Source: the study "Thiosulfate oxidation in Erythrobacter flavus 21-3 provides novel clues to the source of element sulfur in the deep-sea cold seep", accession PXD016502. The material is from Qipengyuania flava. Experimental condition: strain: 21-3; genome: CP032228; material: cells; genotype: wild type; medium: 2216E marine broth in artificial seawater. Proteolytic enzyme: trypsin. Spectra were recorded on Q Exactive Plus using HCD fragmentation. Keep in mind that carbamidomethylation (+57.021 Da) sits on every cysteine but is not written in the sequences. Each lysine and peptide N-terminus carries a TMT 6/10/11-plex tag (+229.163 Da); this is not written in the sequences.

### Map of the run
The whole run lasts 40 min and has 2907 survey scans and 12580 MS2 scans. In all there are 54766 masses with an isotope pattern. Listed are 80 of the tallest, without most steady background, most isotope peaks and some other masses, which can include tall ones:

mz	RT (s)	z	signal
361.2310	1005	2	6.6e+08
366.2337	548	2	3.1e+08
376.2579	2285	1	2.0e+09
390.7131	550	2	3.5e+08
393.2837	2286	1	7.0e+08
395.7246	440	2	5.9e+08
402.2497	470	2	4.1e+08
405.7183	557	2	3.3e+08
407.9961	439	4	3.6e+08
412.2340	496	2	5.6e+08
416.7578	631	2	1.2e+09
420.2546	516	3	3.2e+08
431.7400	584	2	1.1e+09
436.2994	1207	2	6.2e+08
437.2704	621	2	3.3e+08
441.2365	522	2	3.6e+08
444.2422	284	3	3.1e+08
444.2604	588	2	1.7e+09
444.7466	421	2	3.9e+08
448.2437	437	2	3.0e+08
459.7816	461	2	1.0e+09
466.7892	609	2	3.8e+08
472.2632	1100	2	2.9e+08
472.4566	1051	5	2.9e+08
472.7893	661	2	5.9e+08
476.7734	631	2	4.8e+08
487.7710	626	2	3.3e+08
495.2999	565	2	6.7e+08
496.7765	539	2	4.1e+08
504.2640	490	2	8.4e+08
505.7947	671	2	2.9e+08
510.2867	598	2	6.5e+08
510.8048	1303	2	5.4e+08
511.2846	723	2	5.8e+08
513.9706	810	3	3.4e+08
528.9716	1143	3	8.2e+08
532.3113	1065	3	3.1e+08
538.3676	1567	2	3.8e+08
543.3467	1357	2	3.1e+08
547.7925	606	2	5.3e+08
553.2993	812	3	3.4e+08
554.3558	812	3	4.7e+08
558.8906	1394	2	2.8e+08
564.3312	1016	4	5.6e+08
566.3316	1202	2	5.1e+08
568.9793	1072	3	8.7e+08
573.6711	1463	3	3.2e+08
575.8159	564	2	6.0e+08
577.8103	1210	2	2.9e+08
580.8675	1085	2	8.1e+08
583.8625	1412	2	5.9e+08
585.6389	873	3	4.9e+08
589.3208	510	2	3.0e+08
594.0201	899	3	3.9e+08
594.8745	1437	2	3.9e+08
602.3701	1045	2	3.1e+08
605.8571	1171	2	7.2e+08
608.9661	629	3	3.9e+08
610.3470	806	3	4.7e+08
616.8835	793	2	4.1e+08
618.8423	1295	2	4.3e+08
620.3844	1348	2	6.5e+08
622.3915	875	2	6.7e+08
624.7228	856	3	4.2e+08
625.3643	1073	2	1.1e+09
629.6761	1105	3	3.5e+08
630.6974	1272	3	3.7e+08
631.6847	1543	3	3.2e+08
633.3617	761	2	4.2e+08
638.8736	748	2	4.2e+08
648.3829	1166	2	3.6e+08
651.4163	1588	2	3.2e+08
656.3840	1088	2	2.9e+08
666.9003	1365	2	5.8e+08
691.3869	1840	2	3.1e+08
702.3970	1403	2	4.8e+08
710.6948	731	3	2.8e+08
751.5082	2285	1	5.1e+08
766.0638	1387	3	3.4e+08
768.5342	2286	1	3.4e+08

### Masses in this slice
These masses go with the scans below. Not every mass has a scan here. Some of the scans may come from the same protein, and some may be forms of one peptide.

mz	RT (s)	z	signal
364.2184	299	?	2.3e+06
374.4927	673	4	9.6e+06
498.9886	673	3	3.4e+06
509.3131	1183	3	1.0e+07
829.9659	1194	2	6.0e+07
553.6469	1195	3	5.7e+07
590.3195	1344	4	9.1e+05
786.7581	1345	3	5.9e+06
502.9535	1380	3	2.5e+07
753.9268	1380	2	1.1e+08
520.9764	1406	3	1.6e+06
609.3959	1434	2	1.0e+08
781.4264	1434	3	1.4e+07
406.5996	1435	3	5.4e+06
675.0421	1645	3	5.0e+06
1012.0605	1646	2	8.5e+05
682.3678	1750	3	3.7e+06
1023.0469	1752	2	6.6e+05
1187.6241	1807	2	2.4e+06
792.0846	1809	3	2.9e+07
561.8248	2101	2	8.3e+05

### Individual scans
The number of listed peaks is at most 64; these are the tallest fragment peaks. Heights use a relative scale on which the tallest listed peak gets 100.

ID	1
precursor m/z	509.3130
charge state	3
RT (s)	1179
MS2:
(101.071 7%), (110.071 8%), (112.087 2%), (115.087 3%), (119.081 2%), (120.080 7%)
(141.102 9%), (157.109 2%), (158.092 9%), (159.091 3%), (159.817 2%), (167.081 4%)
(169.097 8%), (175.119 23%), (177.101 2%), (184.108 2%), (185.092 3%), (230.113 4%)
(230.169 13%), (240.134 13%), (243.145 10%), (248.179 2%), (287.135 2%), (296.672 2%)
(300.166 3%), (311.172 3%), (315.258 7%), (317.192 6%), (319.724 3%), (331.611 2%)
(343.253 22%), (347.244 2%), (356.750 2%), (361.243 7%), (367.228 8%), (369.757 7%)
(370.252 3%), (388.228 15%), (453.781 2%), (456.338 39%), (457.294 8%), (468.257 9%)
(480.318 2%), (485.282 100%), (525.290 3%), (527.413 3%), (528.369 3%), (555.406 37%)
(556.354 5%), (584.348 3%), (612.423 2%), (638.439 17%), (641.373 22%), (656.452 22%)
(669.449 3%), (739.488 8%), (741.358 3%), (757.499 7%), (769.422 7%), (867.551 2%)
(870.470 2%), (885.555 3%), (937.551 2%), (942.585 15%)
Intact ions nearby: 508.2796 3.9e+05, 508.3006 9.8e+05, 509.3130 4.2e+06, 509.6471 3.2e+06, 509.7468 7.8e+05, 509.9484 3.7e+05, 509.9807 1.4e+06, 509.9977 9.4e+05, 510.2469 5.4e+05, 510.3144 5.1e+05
Leading candidate: LIVTTQGVPAAAR - 99%
Source protein: Nitrogen fixation protein FixH (D0Y83_09135, A0A5P6NBN3, Qipengyuania flava)
Annotated peaks: 101.071 -> Q immonium, 112.087 -> R-NH3 immonium, 141.102 -> int. PA-CO, 157.109 -> y1-H2O, 158.092 -> y1-NH3, 169.097 -> int. PA, 175.119 -> y1, 230.113 -> int. TQ, 230.169 -> whole tag, 240.134 -> int. PAA, 243.145 -> y5 2+, 287.135 -> int. TQG, 300.166 -> y3-NH3, 311.172 -> int. PAAA, 315.258 -> a1, 317.192 -> y3, 343.253 -> b1, 388.228 -> y4, 456.338 -> b2, 468.257 -> y5-NH3, 485.282 -> y5, 527.413 -> a3, 555.406 -> b3, 584.348 -> y6, 638.439 -> b4-H2O, 641.373 -> y7, 656.452 -> b4, 739.488 -> b5-H2O, 757.499 -> b5, 769.422 -> y8, 867.551 -> b6-H2O, 870.470 -> y9, 885.555 -> b6, 942.585 -> b7
Likely co-fragmented peptide: GIGVLITDHNVR/3 at m/z 508.30, with 457.294 -> b3, 525.290 -> y4, 669.449 -> b5, 741.358 -> y6

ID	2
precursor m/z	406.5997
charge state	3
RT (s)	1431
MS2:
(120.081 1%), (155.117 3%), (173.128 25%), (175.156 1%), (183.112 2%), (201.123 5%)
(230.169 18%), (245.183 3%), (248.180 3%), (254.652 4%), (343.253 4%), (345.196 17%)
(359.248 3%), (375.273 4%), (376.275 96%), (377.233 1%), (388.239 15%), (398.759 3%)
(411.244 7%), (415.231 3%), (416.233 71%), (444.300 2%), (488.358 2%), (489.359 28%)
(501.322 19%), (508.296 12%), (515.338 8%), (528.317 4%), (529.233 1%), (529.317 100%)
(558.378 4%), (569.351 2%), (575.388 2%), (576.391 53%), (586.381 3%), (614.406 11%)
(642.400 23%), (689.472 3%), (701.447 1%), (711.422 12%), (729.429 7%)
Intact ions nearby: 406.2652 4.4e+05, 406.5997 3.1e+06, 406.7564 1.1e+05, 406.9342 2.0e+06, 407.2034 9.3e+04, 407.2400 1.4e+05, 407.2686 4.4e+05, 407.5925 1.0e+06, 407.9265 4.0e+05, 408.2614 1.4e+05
Leading candidate: DALLSLK - 99%
Source protein: Peptidylprolyl isomerase (D0Y83_13805, A0A5P6NE42, Qipengyuania flava)
Annotated peaks: 173.128 -> int. LS-CO, 183.112 -> int. LS-H2O, 201.123 -> int. LS, 230.169 -> whole tag, 245.183 -> y2 2+, 345.196 -> b1, 359.248 -> y1-NH3, 376.275 -> y1, 388.239 -> a2, 416.233 -> b2, 489.359 -> y2, 501.322 -> a3, 529.317 -> b3, 558.378 -> y3-H2O, 576.391 -> y3, 614.406 -> a4, 642.400 -> b4, 689.472 -> y4, 711.422 -> b5-H2O, 729.429 -> b5

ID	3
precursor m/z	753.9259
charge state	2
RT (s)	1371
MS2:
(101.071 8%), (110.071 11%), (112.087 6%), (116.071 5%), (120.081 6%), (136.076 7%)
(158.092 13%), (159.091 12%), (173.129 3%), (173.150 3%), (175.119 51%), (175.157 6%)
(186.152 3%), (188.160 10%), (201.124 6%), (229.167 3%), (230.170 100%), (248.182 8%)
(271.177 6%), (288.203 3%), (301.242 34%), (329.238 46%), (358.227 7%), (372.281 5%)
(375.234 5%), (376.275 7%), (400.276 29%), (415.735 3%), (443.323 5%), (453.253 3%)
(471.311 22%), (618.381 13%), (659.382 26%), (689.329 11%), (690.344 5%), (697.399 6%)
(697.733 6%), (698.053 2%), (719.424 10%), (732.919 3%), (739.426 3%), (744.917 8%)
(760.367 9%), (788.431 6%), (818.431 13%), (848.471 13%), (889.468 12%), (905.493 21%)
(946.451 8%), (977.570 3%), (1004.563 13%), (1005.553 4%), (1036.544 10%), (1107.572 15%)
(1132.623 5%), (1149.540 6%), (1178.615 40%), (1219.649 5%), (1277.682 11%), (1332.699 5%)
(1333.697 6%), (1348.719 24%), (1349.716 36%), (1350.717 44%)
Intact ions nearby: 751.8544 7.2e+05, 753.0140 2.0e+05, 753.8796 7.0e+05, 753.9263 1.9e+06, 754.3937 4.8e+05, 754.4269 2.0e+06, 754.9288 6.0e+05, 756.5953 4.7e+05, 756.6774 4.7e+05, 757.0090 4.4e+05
Leading candidate: VAAFTEGVQSIR - 99%
Source protein: Peptidylprolyl isomerase (D0Y83_13805, A0A5P6NE42, Qipengyuania flava)
Annotated peaks: 101.071 -> Q immonium, 112.087 -> R-NH3 immonium, 120.081 -> F immonium, 158.092 -> y1-NH3, 173.129 -> int. SI-CO, 175.119 -> y1, 201.124 -> int. SI, 230.170 -> whole tag, 271.177 -> y2-NH3, 288.203 -> y2, 301.242 -> a1, 329.238 -> b1, 372.281 -> a2, 375.234 -> y3, 400.276 -> b2, 443.323 -> a3, 471.311 -> b3, 618.381 -> b4, 659.382 -> y6, 719.424 -> b5, 744.917 -> precursor-H2O 2+, 788.431 -> y7, 848.471 -> b6, 889.468 -> y8, 905.493 -> b7, 1004.563 -> b8, 1036.544 -> y9, 1107.572 -> y10, 1132.623 -> b9, 1178.615 -> y11, 1219.649 -> b10

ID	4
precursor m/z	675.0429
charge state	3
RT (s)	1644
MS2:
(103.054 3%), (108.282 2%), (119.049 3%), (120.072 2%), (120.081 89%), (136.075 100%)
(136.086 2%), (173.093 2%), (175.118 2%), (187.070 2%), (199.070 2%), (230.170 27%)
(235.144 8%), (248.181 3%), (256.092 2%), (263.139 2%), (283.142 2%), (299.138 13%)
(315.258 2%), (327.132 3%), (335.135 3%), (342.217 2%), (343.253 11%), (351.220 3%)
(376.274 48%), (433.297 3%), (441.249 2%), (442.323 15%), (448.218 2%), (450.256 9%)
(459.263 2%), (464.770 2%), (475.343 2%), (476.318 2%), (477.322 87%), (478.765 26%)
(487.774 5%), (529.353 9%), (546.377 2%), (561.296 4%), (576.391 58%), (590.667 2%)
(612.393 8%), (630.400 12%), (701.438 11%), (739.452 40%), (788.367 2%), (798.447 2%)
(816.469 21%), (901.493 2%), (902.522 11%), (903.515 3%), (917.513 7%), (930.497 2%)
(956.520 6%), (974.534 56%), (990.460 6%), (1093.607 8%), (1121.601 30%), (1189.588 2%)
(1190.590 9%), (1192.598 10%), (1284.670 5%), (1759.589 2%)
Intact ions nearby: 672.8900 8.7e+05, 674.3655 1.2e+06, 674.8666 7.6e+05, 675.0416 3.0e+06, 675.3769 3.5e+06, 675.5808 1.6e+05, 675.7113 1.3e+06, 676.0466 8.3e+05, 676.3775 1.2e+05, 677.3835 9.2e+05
Leading candidate: LVSTADTGFYYVTK - 99%
Source protein: Large ribosomal subunit protein bL33 (rpmG, A0A222EQZ8, Qipengyuania flava)
Annotated peaks: 120.081 -> F immonium, 136.075 -> Y immonium, 173.093 -> int. TA, 187.070 -> int. AD, 230.170 -> whole tag, 235.144 -> int. YV-CO, 263.139 -> int. YV, 299.138 -> int. YY-CO, 315.258 -> a1, 327.132 -> int. YY, 343.253 -> b1, 376.274 -> y1, 442.323 -> b2, 477.322 -> y2, 529.353 -> b3, 576.391 -> y3, 612.393 -> b4-H2O, 630.400 -> b4, 701.438 -> b5, 739.452 -> y4, 798.447 -> b6-H2O, 816.469 -> b6, 902.522 -> y5, 917.513 -> b7, 956.520 -> b8-H2O, 974.534 -> b8, 1093.607 -> a9, 1121.601 -> b9, 1284.670 -> b10

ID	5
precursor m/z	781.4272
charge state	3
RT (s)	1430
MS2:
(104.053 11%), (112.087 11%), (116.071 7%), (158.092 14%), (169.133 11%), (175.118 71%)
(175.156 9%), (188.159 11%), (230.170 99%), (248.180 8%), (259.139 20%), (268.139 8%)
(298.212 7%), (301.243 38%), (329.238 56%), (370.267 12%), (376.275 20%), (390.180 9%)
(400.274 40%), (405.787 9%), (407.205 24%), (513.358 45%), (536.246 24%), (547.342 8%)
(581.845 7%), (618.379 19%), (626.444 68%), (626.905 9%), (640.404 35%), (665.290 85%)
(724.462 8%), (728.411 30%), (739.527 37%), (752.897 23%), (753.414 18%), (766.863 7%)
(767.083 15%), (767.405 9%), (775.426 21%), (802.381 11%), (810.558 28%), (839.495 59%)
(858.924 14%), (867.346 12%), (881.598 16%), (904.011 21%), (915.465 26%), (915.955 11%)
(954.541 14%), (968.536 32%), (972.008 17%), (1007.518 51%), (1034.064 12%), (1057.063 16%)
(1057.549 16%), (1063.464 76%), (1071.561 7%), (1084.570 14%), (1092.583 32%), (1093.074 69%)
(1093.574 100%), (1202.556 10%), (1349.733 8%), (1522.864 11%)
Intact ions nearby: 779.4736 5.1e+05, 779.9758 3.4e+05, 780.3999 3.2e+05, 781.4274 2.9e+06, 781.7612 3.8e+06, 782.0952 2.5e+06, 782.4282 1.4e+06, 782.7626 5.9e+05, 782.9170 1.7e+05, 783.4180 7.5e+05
Leading candidate: VALLLAANQRPVSDEEMTR - 99%
Source protein: Peptidylprolyl isomerase (D0Y83_13805, A0A5P6NE42, Qipengyuania flava)
Annotated peaks: 104.053 -> M immonium, 112.087 -> R-NH3 immonium, 158.092 -> y1-NH3, 175.118 -> y1, 230.170 -> whole tag, 259.139 -> y2-NH3, 298.212 -> int. ALL, 301.243 -> a1, 329.238 -> b1, 390.180 -> y3-NH3, 400.274 -> b2, 407.205 -> y3, 513.358 -> b3, 536.246 -> y4, 626.444 -> b4, 640.404 -> b10 2+, 665.290 -> y5, 739.527 -> b5, 766.863 -> y13 2+, 775.426 -> precursor-H2O 3+, 802.381 -> y14 2+, 810.558 -> b6, 839.495 -> b14 2+, 858.924 -> y15 2+, 867.346 -> y7, 881.598 -> b7, 904.011 -> b15 2+, 915.465 -> y16 2+, 968.536 -> b16 2+, 972.008 -> y17 2+, 1007.518 -> y18 2+, 1034.064 -> b17 2+, 1063.464 -> y9, 1084.570 -> b18 2+, 1202.556 -> y10-NH3

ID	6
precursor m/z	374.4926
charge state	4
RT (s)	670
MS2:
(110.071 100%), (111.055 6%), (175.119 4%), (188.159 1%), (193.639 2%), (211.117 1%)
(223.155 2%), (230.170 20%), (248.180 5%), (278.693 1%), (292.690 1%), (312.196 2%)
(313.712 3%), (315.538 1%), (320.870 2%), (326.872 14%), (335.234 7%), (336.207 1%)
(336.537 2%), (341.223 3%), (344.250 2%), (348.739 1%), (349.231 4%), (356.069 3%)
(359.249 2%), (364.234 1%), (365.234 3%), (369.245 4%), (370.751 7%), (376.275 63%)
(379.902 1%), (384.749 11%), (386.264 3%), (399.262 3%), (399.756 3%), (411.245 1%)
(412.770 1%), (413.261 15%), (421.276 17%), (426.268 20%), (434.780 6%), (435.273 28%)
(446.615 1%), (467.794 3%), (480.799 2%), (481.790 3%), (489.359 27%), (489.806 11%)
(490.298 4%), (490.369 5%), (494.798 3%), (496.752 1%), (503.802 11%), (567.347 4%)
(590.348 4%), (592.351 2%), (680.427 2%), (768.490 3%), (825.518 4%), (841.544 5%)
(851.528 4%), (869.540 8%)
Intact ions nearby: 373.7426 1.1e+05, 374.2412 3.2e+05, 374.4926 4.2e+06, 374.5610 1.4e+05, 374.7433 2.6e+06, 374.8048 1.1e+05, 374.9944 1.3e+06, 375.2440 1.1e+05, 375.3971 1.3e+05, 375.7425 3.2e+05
Leading candidate: RPTIATHIK - 99%
Source protein: LuxR family transcriptional regulator (D0Y83_12670, A0A5P6NDC8, Qipengyuania flava)
Annotated peaks: 110.071 -> H immonium, 193.639 -> b1 2+, 230.170 -> whole tag, 292.690 -> b3 2+, 313.712 -> y3 2+, 336.207 -> b7 3+, 349.231 -> b4 2+, 359.249 -> y1-NH3, 364.234 -> y4 2+, 376.275 -> y1, 384.749 -> b5 2+, 399.756 -> y5 2+, 426.268 -> b6-H2O 2+, 435.273 -> b6 2+, 489.359 -> y2, 494.798 -> b7-H2O 2+, 503.802 -> b7 2+, 567.347 -> b3-NH3, 680.427 -> b4-NH3, 768.490 -> b5, 841.544 -> a6, 851.528 -> b6-H2O, 869.540 -> b6

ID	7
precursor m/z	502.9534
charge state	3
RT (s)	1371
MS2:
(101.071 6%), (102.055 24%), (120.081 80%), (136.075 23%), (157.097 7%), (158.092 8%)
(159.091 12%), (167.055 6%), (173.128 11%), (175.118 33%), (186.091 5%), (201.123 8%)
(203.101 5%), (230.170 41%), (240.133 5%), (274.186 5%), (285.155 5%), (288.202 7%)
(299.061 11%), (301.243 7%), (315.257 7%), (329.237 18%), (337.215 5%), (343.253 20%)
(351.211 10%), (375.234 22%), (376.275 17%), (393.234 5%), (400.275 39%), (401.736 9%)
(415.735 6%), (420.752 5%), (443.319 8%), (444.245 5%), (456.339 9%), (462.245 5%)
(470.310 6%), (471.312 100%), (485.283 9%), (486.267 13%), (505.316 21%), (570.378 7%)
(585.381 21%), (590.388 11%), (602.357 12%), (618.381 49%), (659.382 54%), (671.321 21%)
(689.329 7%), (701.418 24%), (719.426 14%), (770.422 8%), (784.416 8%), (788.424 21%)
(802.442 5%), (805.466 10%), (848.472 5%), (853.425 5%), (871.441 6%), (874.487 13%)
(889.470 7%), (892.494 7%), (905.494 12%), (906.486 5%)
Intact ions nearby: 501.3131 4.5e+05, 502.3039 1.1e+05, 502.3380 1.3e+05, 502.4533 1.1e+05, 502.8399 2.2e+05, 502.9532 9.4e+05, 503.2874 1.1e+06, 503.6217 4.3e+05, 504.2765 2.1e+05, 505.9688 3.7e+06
The same neutral mass as scan 3, in a different charge state and at about the same time. Shared peaks include scan 3's b6, b7, y1, y2, y3, y6, y7 and y8.
Leading candidate: VAAFTEGVQSIR - 99%
Source protein: Peptidylprolyl isomerase (D0Y83_13805, A0A5P6NE42, Qipengyuania flava)
Annotated peaks: 101.071 -> Q immonium, 102.055 -> E immonium, 120.081 -> F immonium, 157.097 -> int. GV, 158.092 -> y1-NH3, 173.128 -> int. SI-CO, 175.118 -> y1, 201.123 -> int. SI, 230.170 -> whole tag, 285.155 -> int. GVQ, 288.202 -> y2, 301.243 -> a1, 329.237 -> b1, 375.234 -> y3, 400.275 -> b2, 443.319 -> a3, 471.312 -> b3, 485.283 -> y4-H2O, 486.267 -> y4-NH3, 590.388 -> a4, 602.357 -> y5, 618.381 -> b4, 659.382 -> y6, 701.418 -> b5-H2O, 719.426 -> b5, 788.424 -> y7, 848.472 -> b6, 889.470 -> y8, 905.494 -> b7

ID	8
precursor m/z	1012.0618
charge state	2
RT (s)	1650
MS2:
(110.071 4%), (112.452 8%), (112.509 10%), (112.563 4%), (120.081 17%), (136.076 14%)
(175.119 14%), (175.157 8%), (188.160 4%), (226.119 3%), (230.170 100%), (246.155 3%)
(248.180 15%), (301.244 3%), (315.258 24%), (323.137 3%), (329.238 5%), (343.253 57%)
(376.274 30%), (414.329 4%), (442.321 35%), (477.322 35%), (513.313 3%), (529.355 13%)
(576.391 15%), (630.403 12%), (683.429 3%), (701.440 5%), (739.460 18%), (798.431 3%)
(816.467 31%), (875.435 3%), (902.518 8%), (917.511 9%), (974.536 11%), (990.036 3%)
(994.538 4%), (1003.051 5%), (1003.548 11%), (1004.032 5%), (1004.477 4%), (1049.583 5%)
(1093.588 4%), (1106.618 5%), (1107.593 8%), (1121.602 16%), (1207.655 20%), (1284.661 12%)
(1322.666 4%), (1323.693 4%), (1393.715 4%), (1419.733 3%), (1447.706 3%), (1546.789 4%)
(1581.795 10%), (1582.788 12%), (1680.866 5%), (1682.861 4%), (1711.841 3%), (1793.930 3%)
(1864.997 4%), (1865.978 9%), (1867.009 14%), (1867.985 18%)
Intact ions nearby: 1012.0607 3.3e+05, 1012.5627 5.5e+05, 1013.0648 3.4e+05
Same neutral mass as scan 4, at another charge and at about the same time. The peaks in common include that scan's b8, b9, b10, y1, y2, y3, y4 and y5.
Leading candidate: LVSTADTGFYYVTK - 99%
Source protein: Large ribosomal subunit protein bL33 (rpmG, A0A222EQZ8, Qipengyuania flava)
Annotated peaks: 120.081 -> F immonium, 136.076 -> Y immonium, 230.170 -> whole tag, 315.258 -> a1, 343.253 -> b1, 376.274 -> y1, 414.329 -> a2, 442.321 -> b2, 477.322 -> y2, 529.355 -> b3, 576.391 -> y3, 630.403 -> b4, 683.429 -> b5-H2O, 701.440 -> b5, 739.460 -> y4, 816.467 -> b6, 902.518 -> y5, 917.511 -> b7, 974.536 -> b8, 1003.051 -> precursor-H2O 2+, 1003.548 -> precursor-NH3 2+, 1049.583 -> y6, 1106.618 -> y7, 1121.602 -> b9, 1207.655 -> y8, 1284.661 -> b10, 1322.666 -> y9, 1393.715 -> y10, 1546.789 -> b12, 1581.795 -> y12, 1582.788 -> y12 isotope, 1680.866 -> y13

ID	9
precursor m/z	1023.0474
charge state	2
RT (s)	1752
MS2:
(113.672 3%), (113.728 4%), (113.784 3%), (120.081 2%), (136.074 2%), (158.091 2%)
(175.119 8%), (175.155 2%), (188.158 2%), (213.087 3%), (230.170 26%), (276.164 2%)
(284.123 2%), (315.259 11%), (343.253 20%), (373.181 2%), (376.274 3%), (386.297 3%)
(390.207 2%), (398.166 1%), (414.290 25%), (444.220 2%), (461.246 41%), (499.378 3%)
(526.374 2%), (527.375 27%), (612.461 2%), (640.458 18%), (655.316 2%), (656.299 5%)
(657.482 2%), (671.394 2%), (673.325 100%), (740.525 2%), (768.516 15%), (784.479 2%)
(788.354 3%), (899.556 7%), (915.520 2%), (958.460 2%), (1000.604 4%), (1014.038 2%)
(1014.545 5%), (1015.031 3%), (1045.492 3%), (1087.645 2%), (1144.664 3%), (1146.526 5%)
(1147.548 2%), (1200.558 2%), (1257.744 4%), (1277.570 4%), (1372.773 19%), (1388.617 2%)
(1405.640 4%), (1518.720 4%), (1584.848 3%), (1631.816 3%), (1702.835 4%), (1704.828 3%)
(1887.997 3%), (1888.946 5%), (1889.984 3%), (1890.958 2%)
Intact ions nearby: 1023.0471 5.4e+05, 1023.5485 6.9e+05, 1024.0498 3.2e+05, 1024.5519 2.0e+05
Leading candidate: IALLQMTSGIDPDANTR - 99%
Source protein: Amidohydrolase (EKJ_17830, A0A3T1CIW5, Qipengyuania flava)
Annotated peaks: 158.091 -> y1-NH3, 175.119 -> y1, 213.087 -> int. DP, 230.170 -> whole tag, 276.164 -> y2, 284.123 -> int. PDA, 315.259 -> a1, 343.253 -> b1, 373.181 -> y3-NH3, 386.297 -> a2, 390.207 -> y3, 398.166 -> int. PDAN, 414.290 -> b2, 444.220 -> y4-NH3, 461.246 -> y4, 499.378 -> a3, 527.375 -> b3, 612.461 -> a4, 640.458 -> b4, 655.316 -> y6-H2O, 656.299 -> y6-NH3, 673.325 -> y6, 740.525 -> a5, 768.516 -> b5, 788.354 -> y7, 899.556 -> b6, 958.460 -> y9, 1000.604 -> b7, 1014.038 -> precursor-H2O 2+, 1014.545 -> precursor-NH3 2+, 1045.492 -> y10, 1087.645 -> b8, 1144.664 -> b9, 1146.526 -> y11, 1257.744 -> b10, 1277.570 -> y12, 1372.773 -> b11, 1388.617 -> y13-NH3, 1405.640 -> y13, 1518.720 -> y14, 1584.848 -> b13, 1631.816 -> y15, 1702.835 -> y16

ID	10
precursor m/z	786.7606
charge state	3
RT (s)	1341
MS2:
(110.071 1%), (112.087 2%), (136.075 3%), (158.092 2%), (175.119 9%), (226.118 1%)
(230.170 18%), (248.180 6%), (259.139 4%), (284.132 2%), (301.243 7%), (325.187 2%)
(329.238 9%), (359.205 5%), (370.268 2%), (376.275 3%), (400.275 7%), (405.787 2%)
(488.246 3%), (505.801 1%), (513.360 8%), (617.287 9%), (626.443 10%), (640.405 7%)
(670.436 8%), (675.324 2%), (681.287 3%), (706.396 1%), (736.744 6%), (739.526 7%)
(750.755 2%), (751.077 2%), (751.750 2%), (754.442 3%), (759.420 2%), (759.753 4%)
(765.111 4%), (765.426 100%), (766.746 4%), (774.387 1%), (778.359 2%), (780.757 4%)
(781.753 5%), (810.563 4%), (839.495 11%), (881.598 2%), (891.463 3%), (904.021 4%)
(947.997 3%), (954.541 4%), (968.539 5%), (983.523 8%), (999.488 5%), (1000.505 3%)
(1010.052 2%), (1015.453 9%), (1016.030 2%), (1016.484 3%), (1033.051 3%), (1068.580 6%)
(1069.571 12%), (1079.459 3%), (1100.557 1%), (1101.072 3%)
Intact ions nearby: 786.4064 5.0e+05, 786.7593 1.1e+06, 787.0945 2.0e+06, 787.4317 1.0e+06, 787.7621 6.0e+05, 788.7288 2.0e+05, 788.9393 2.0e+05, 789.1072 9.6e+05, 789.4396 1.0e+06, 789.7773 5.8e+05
Compared with scan 5, this peptide measures about 16.00 Da heavier. Shared peaks include scan 5's b5, b6, b7, b10 2+, b14 2+, b15 2+, b16 2+ and y1. Moved by the same mass: scan 5's y5 to 681.287, y9 to 1079.459.
Leading candidate: VALLLAANQRPVSDEEM(ox)TR - 99%
Source protein: Peptidylprolyl isomerase (D0Y83_13805, A0A5P6NE42, Qipengyuania flava)
Annotated peaks: 112.087 -> R-NH3 immonium, 158.092 -> y1-NH3, 175.119 -> y1, 230.170 -> whole tag, 259.139 -> y2-NH3, 301.243 -> a1, 329.238 -> b1, 359.205 -> y3-CH4SO, 400.275 -> b2, 488.246 -> y4-CH4SO, 513.360 -> b3, 617.287 -> y5-CH4SO, 626.443 -> b4, 640.405 -> b10 2+, 681.287 -> y5, 739.526 -> b5, 765.426 -> precursor-CH4SO 3+, 780.757 -> precursor-H2O 3+, 810.563 -> b6, 839.495 -> b14 2+, 881.598 -> b7, 904.021 -> b15 2+, 968.539 -> b16 2+, 1033.051 -> b17-H2O 2+, 1079.459 -> y9

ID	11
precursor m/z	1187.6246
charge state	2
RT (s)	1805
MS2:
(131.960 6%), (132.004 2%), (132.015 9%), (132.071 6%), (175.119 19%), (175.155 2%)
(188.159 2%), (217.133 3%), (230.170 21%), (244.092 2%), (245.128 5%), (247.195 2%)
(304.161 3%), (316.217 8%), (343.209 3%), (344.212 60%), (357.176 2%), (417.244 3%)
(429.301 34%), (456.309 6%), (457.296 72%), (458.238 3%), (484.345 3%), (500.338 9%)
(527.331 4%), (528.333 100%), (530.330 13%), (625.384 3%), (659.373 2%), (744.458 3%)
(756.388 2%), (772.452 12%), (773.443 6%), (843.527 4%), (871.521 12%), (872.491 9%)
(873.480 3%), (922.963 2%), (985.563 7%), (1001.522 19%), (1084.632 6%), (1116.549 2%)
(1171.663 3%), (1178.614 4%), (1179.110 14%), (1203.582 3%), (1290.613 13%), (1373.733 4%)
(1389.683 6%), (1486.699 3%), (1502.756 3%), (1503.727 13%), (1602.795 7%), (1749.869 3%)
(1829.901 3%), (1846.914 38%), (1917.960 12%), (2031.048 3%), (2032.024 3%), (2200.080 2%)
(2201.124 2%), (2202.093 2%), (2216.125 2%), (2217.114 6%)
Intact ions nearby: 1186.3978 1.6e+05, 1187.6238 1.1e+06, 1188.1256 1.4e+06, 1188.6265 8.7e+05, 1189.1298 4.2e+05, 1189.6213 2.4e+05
Leading candidate: NIAPFVNVSSDEVNELIER - 99%
Source protein: Peptidylprolyl isomerase (D0Y83_13805, A0A5P6NE42, Qipengyuania flava)
Annotated peaks: 175.119 -> y1, 217.133 -> int. PF-CO, 230.170 -> whole tag, 244.092 -> int. NE, 245.128 -> int. PF, 304.161 -> y2, 316.217 -> a1, 344.212 -> b1, 357.176 -> int. NEL, 417.244 -> y3, 429.301 -> a2, 457.296 -> b2, 458.238 -> int. PFVN, 500.338 -> a3, 528.333 -> b3, 530.330 -> y4, 625.384 -> b4, 659.373 -> y5, 744.458 -> a5, 756.388 -> y6-NH3, 772.452 -> b5, 843.527 -> a6, 871.521 -> b6, 985.563 -> b7, 1001.522 -> y8, 1084.632 -> b8, 1116.549 -> y9, 1171.663 -> b9, 1178.614 -> precursor-H2O 2+, 1179.110 -> precursor-NH3 2+, 1203.582 -> y10, 1290.613 -> y11, 1373.733 -> b11, 1389.683 -> y12, 1486.699 -> y13-NH3, 1502.756 -> b12, 1503.727 -> y13, 1602.795 -> y14, 1749.869 -> y15, 1829.901 -> y16-NH3, 1846.914 -> y16, 1917.960 -> y17, 2031.048 -> y18

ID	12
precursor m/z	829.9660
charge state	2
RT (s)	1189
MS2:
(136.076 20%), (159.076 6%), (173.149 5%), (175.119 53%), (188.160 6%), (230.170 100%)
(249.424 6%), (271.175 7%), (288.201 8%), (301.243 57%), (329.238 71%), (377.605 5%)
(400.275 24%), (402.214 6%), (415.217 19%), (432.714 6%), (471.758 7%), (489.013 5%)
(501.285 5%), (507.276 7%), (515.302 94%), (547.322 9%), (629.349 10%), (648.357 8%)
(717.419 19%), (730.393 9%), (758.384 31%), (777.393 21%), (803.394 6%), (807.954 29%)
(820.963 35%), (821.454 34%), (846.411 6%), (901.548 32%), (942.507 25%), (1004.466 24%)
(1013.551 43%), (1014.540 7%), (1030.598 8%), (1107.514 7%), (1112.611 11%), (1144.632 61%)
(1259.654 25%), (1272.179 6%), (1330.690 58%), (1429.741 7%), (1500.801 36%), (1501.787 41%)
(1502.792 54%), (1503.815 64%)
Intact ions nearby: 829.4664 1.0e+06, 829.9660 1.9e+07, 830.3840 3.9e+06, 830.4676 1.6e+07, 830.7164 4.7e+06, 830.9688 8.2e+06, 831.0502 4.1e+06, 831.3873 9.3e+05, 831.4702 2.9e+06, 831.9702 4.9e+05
Leading candidate: VADNEALAVGTTIR - 99%
Source protein: Large ribosomal subunit protein uL22 (rplV, A0A222ETY9, Qipengyuania flava)
Annotated peaks: 159.076 -> int. GT, 175.119 -> y1, 230.170 -> whole tag, 271.175 -> y2-NH3, 288.201 -> y2, 301.243 -> a1, 329.238 -> b1, 400.275 -> b2, 507.276 -> y10-NH3 2+, 515.302 -> b3, 547.322 -> y5, 629.349 -> b4, 717.419 -> y7, 730.393 -> a5, 758.384 -> b5, 820.963 -> precursor-H2O 2+, 821.454 -> precursor-NH3 2+, 901.548 -> y9, 942.507 -> b7, 1013.551 -> b8, 1030.598 -> y10, 1112.611 -> b9, 1144.632 -> y11, 1259.654 -> y12, 1330.690 -> y13
Likely co-fragmented peptide: GDVFESAGDGYSAGGSLNTGENR/3 at m/z 830.38, with 501.285 -> b3, 648.357 -> b4, 777.393 -> b5, 803.394 -> y7, 1107.514 -> b9

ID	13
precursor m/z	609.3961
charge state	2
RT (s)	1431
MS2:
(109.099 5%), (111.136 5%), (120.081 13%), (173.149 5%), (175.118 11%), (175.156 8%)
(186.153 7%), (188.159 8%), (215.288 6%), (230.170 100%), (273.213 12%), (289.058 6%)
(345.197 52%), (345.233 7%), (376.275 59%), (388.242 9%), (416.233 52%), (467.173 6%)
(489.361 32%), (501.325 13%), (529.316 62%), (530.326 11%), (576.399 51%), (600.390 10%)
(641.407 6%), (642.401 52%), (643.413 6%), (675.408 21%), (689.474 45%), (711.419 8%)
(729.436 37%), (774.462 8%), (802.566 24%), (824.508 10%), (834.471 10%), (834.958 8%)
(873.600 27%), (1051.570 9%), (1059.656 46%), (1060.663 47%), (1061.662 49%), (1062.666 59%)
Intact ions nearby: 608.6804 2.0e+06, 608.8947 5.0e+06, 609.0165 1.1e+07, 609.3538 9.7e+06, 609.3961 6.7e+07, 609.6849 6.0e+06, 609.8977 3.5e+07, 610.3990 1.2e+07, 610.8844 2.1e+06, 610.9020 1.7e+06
The same neutral mass as scan 2, at another charge and at about the same time. Recurring here: scan 2's b2, b3, b4, b5, y1, y2, y3 and y4.
Leading candidate: DALLSLK - 99%
Source protein: Peptidylprolyl isomerase (D0Y83_13805, A0A5P6NE42, Qipengyuania flava)
Annotated peaks: 230.170 -> whole tag, 345.197 -> b1, 376.275 -> y1, 388.242 -> a2, 416.233 -> b2, 489.361 -> y2, 501.325 -> a3, 529.316 -> b3, 576.399 -> y3, 600.390 -> precursor-H2O 2+, 642.401 -> b4, 689.474 -> y4, 711.419 -> b5-H2O, 729.436 -> b5, 802.566 -> y5, 824.508 -> b6-H2O, 873.600 -> y6

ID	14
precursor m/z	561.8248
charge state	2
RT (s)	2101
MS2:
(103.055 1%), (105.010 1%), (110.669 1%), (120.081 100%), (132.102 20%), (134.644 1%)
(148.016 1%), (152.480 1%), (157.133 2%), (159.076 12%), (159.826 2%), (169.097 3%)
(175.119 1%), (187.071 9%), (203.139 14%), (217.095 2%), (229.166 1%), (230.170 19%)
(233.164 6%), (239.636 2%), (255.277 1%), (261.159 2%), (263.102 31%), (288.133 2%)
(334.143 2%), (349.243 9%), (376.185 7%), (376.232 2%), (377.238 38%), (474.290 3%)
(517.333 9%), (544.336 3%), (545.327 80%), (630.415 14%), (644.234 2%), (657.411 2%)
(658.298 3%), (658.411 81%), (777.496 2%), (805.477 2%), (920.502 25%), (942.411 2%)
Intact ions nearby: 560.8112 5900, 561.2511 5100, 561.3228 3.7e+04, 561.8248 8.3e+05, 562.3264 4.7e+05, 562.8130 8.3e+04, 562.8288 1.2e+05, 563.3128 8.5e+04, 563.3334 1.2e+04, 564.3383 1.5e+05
Leading candidate: FPALFDAL - 99%
Source protein: Amidohydrolase (EKJ_17830, A0A3T1CIW5, Qipengyuania flava)
Annotated peaks: 120.081 -> F immonium, 132.102 -> y1, 159.076 -> int. DA-CO, 169.097 -> int. PA, 187.071 -> int. DA, 203.139 -> y2, 230.170 -> whole tag, 233.164 -> int. LF-CO, 261.159 -> int. LF, 263.102 -> int. FD, 349.243 -> a1, 376.185 -> int. LFD, 377.238 -> b1, 474.290 -> b2, 517.333 -> a3, 545.327 -> b3, 630.415 -> a4, 658.411 -> b4, 805.477 -> b5, 920.502 -> b6

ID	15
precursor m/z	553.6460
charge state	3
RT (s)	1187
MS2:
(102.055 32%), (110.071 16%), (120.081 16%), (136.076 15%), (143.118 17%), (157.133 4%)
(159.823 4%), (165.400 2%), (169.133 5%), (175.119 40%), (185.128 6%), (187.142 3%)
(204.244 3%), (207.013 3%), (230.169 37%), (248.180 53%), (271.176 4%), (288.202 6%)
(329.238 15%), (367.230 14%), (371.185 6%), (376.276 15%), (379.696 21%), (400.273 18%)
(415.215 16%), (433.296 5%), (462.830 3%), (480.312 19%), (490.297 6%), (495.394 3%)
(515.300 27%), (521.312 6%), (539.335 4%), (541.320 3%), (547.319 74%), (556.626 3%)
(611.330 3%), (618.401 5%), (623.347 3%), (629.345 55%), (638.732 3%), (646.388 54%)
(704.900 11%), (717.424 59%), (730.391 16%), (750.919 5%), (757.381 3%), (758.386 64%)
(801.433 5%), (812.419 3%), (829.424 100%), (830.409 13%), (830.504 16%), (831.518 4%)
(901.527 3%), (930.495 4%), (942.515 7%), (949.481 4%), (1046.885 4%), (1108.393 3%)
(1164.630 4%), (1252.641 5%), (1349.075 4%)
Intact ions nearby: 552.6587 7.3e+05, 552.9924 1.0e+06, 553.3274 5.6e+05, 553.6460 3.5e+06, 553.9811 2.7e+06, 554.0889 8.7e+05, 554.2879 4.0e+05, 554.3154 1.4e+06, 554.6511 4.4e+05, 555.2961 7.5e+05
The same neutral mass as scan 12, at another charge and at about the same time. Shared peaks include scan 12's b3, b4, b5, b7, y1, y2, y5 and y7.
Leading candidate: VADNEALAVGTTIR - 99%
Source protein: Large ribosomal subunit protein uL22 (rplV, A0A222ETY9, Qipengyuania flava)
Annotated peaks: 102.055 -> E immonium, 157.133 -> int. AL-CO, 175.119 -> y1, 185.128 -> int. AL, 230.169 -> whole tag, 271.176 -> y2-NH3, 288.202 -> y2, 329.238 -> b1, 400.273 -> b2, 490.297 -> y4, 515.300 -> b3, 547.319 -> y5, 611.330 -> b4-H2O, 629.345 -> b4, 646.388 -> y6, 717.424 -> y7, 730.391 -> a5, 758.386 -> b5, 801.433 -> a6, 829.424 -> b6, 830.504 -> y8, 942.515 -> b7

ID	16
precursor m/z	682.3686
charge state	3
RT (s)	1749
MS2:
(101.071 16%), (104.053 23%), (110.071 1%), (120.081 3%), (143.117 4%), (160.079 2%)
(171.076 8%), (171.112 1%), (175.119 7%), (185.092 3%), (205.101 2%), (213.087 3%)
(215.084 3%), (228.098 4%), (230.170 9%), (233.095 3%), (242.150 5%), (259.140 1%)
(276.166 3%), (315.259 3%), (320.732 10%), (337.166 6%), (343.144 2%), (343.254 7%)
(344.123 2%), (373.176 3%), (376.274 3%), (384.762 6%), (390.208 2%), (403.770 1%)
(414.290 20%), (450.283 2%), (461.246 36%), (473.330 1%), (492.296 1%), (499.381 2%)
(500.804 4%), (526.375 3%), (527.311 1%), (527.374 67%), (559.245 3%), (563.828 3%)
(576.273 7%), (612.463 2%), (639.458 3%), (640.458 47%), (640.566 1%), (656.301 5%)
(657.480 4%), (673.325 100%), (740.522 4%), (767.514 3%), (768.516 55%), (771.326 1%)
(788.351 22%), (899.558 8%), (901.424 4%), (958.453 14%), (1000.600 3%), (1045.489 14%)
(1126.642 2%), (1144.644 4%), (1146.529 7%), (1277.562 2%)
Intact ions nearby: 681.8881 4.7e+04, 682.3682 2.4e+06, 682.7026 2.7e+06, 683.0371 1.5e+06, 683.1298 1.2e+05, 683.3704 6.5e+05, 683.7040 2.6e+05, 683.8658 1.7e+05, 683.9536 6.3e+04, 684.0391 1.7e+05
The same neutral mass as scan 9, in a different charge state and at about the same time. Recurring here: scan 9's y2, y3, y4, y6, y7, y9, y10 and y11.
Leading candidate: IALLQMTSGIDPDANTR - 99%
Source protein: Amidohydrolase (EKJ_17830, A0A3T1CIW5, Qipengyuania flava)
Annotated peaks: 101.071 -> Q immonium, 104.053 -> M immonium, 143.117 -> int. GI-CO, 171.112 -> int. GI, 175.119 -> y1, 185.092 -> int. DP-CO, 205.101 -> int. MT-CO, 213.087 -> int. DP, 215.084 -> int. MT-H2O, 230.170 -> whole tag, 233.095 -> int. MT, 242.150 -> int. LQ, 259.140 -> y2-NH3, 276.166 -> y2, 315.259 -> a1, 337.166 -> y6 2+, 343.254 -> b1, 390.208 -> y3, 414.290 -> b2, 461.246 -> y4, 499.381 -> a3, 527.374 -> b3, 559.245 -> y5-NH3, 576.273 -> y5, 612.463 -> a4, 640.458 -> b4, 656.301 -> y6-NH3, 673.325 -> y6, 740.522 -> a5, 768.516 -> b5, 771.326 -> y7-NH3, 788.351 -> y7, 899.558 -> b6, 958.453 -> y9, 1000.600 -> b7, 1045.489 -> y10, 1126.642 -> b9-H2O, 1146.529 -> y11

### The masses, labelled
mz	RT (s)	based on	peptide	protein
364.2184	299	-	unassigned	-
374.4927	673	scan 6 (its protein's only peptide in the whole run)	RPTIATHIK	LuxR family transcriptional regulator (A0A5P6NDC8) (rests on one peptide)
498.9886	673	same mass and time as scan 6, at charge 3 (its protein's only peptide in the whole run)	RPTIATHIK	LuxR family transcriptional regulator (A0A5P6NDC8) (rests on one peptide)
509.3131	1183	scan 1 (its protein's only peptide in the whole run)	LIVTTQGVPAAAR	Nitrogen fixation protein FixH (A0A5P6NBN3) (rests on one peptide)
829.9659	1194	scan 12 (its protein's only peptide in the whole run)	VADNEALAVGTTIR	rplV (rests on one peptide)
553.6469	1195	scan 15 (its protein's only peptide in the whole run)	VADNEALAVGTTIR	rplV (rests on one peptide)
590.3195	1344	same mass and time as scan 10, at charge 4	VALLLAANQRPVSDEEM(ox)TR	Peptidylprolyl isomerase (A0A5P6NE42)
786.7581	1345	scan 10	VALLLAANQRPVSDEEM(ox)TR	Peptidylprolyl isomerase (A0A5P6NE42)
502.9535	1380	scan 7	VAAFTEGVQSIR	Peptidylprolyl isomerase (A0A5P6NE42)
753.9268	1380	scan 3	VAAFTEGVQSIR	Peptidylprolyl isomerase (A0A5P6NE42)
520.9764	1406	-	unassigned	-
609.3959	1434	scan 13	DALLSLK	Peptidylprolyl isomerase (A0A5P6NE42)
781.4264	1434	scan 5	VALLLAANQRPVSDEEMTR	Peptidylprolyl isomerase (A0A5P6NE42)
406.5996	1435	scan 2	DALLSLK	Peptidylprolyl isomerase (A0A5P6NE42)
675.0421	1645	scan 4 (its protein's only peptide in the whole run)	LVSTADTGFYYVTK	rpmG (rests on one peptide)
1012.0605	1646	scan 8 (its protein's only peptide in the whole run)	LVSTADTGFYYVTK	rpmG (rests on one peptide)
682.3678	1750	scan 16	IALLQMTSGIDPDANTR	Amidohydrolase (A0A3T1CIW5)
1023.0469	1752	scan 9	IALLQMTSGIDPDANTR	Amidohydrolase (A0A3T1CIW5)
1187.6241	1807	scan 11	NIAPFVNVSSDEVNELIER	Peptidylprolyl isomerase (A0A5P6NE42)
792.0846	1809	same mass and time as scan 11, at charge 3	NIAPFVNVSSDEVNELIER	Peptidylprolyl isomerase (A0A5P6NE42)
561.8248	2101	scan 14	FPALFDAL	Amidohydrolase (A0A3T1CIW5)

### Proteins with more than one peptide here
- Scans 2, 3, 5, 7, 10, 11 and 13: 4 peptides of Peptidylprolyl isomerase (D0Y83_13805, A0A5P6NE42, Qipengyuania flava). These scans cover residues 63-81, 162-180, 296-302 and 321-332 of its 437 residues.
- Scans 9, 14 and 16: 2 peptides of Amidohydrolase (EKJ_17830, A0A3T1CIW5, Qipengyuania flava). These scans cover residues 4-20 and 160-167 of its 272 residues.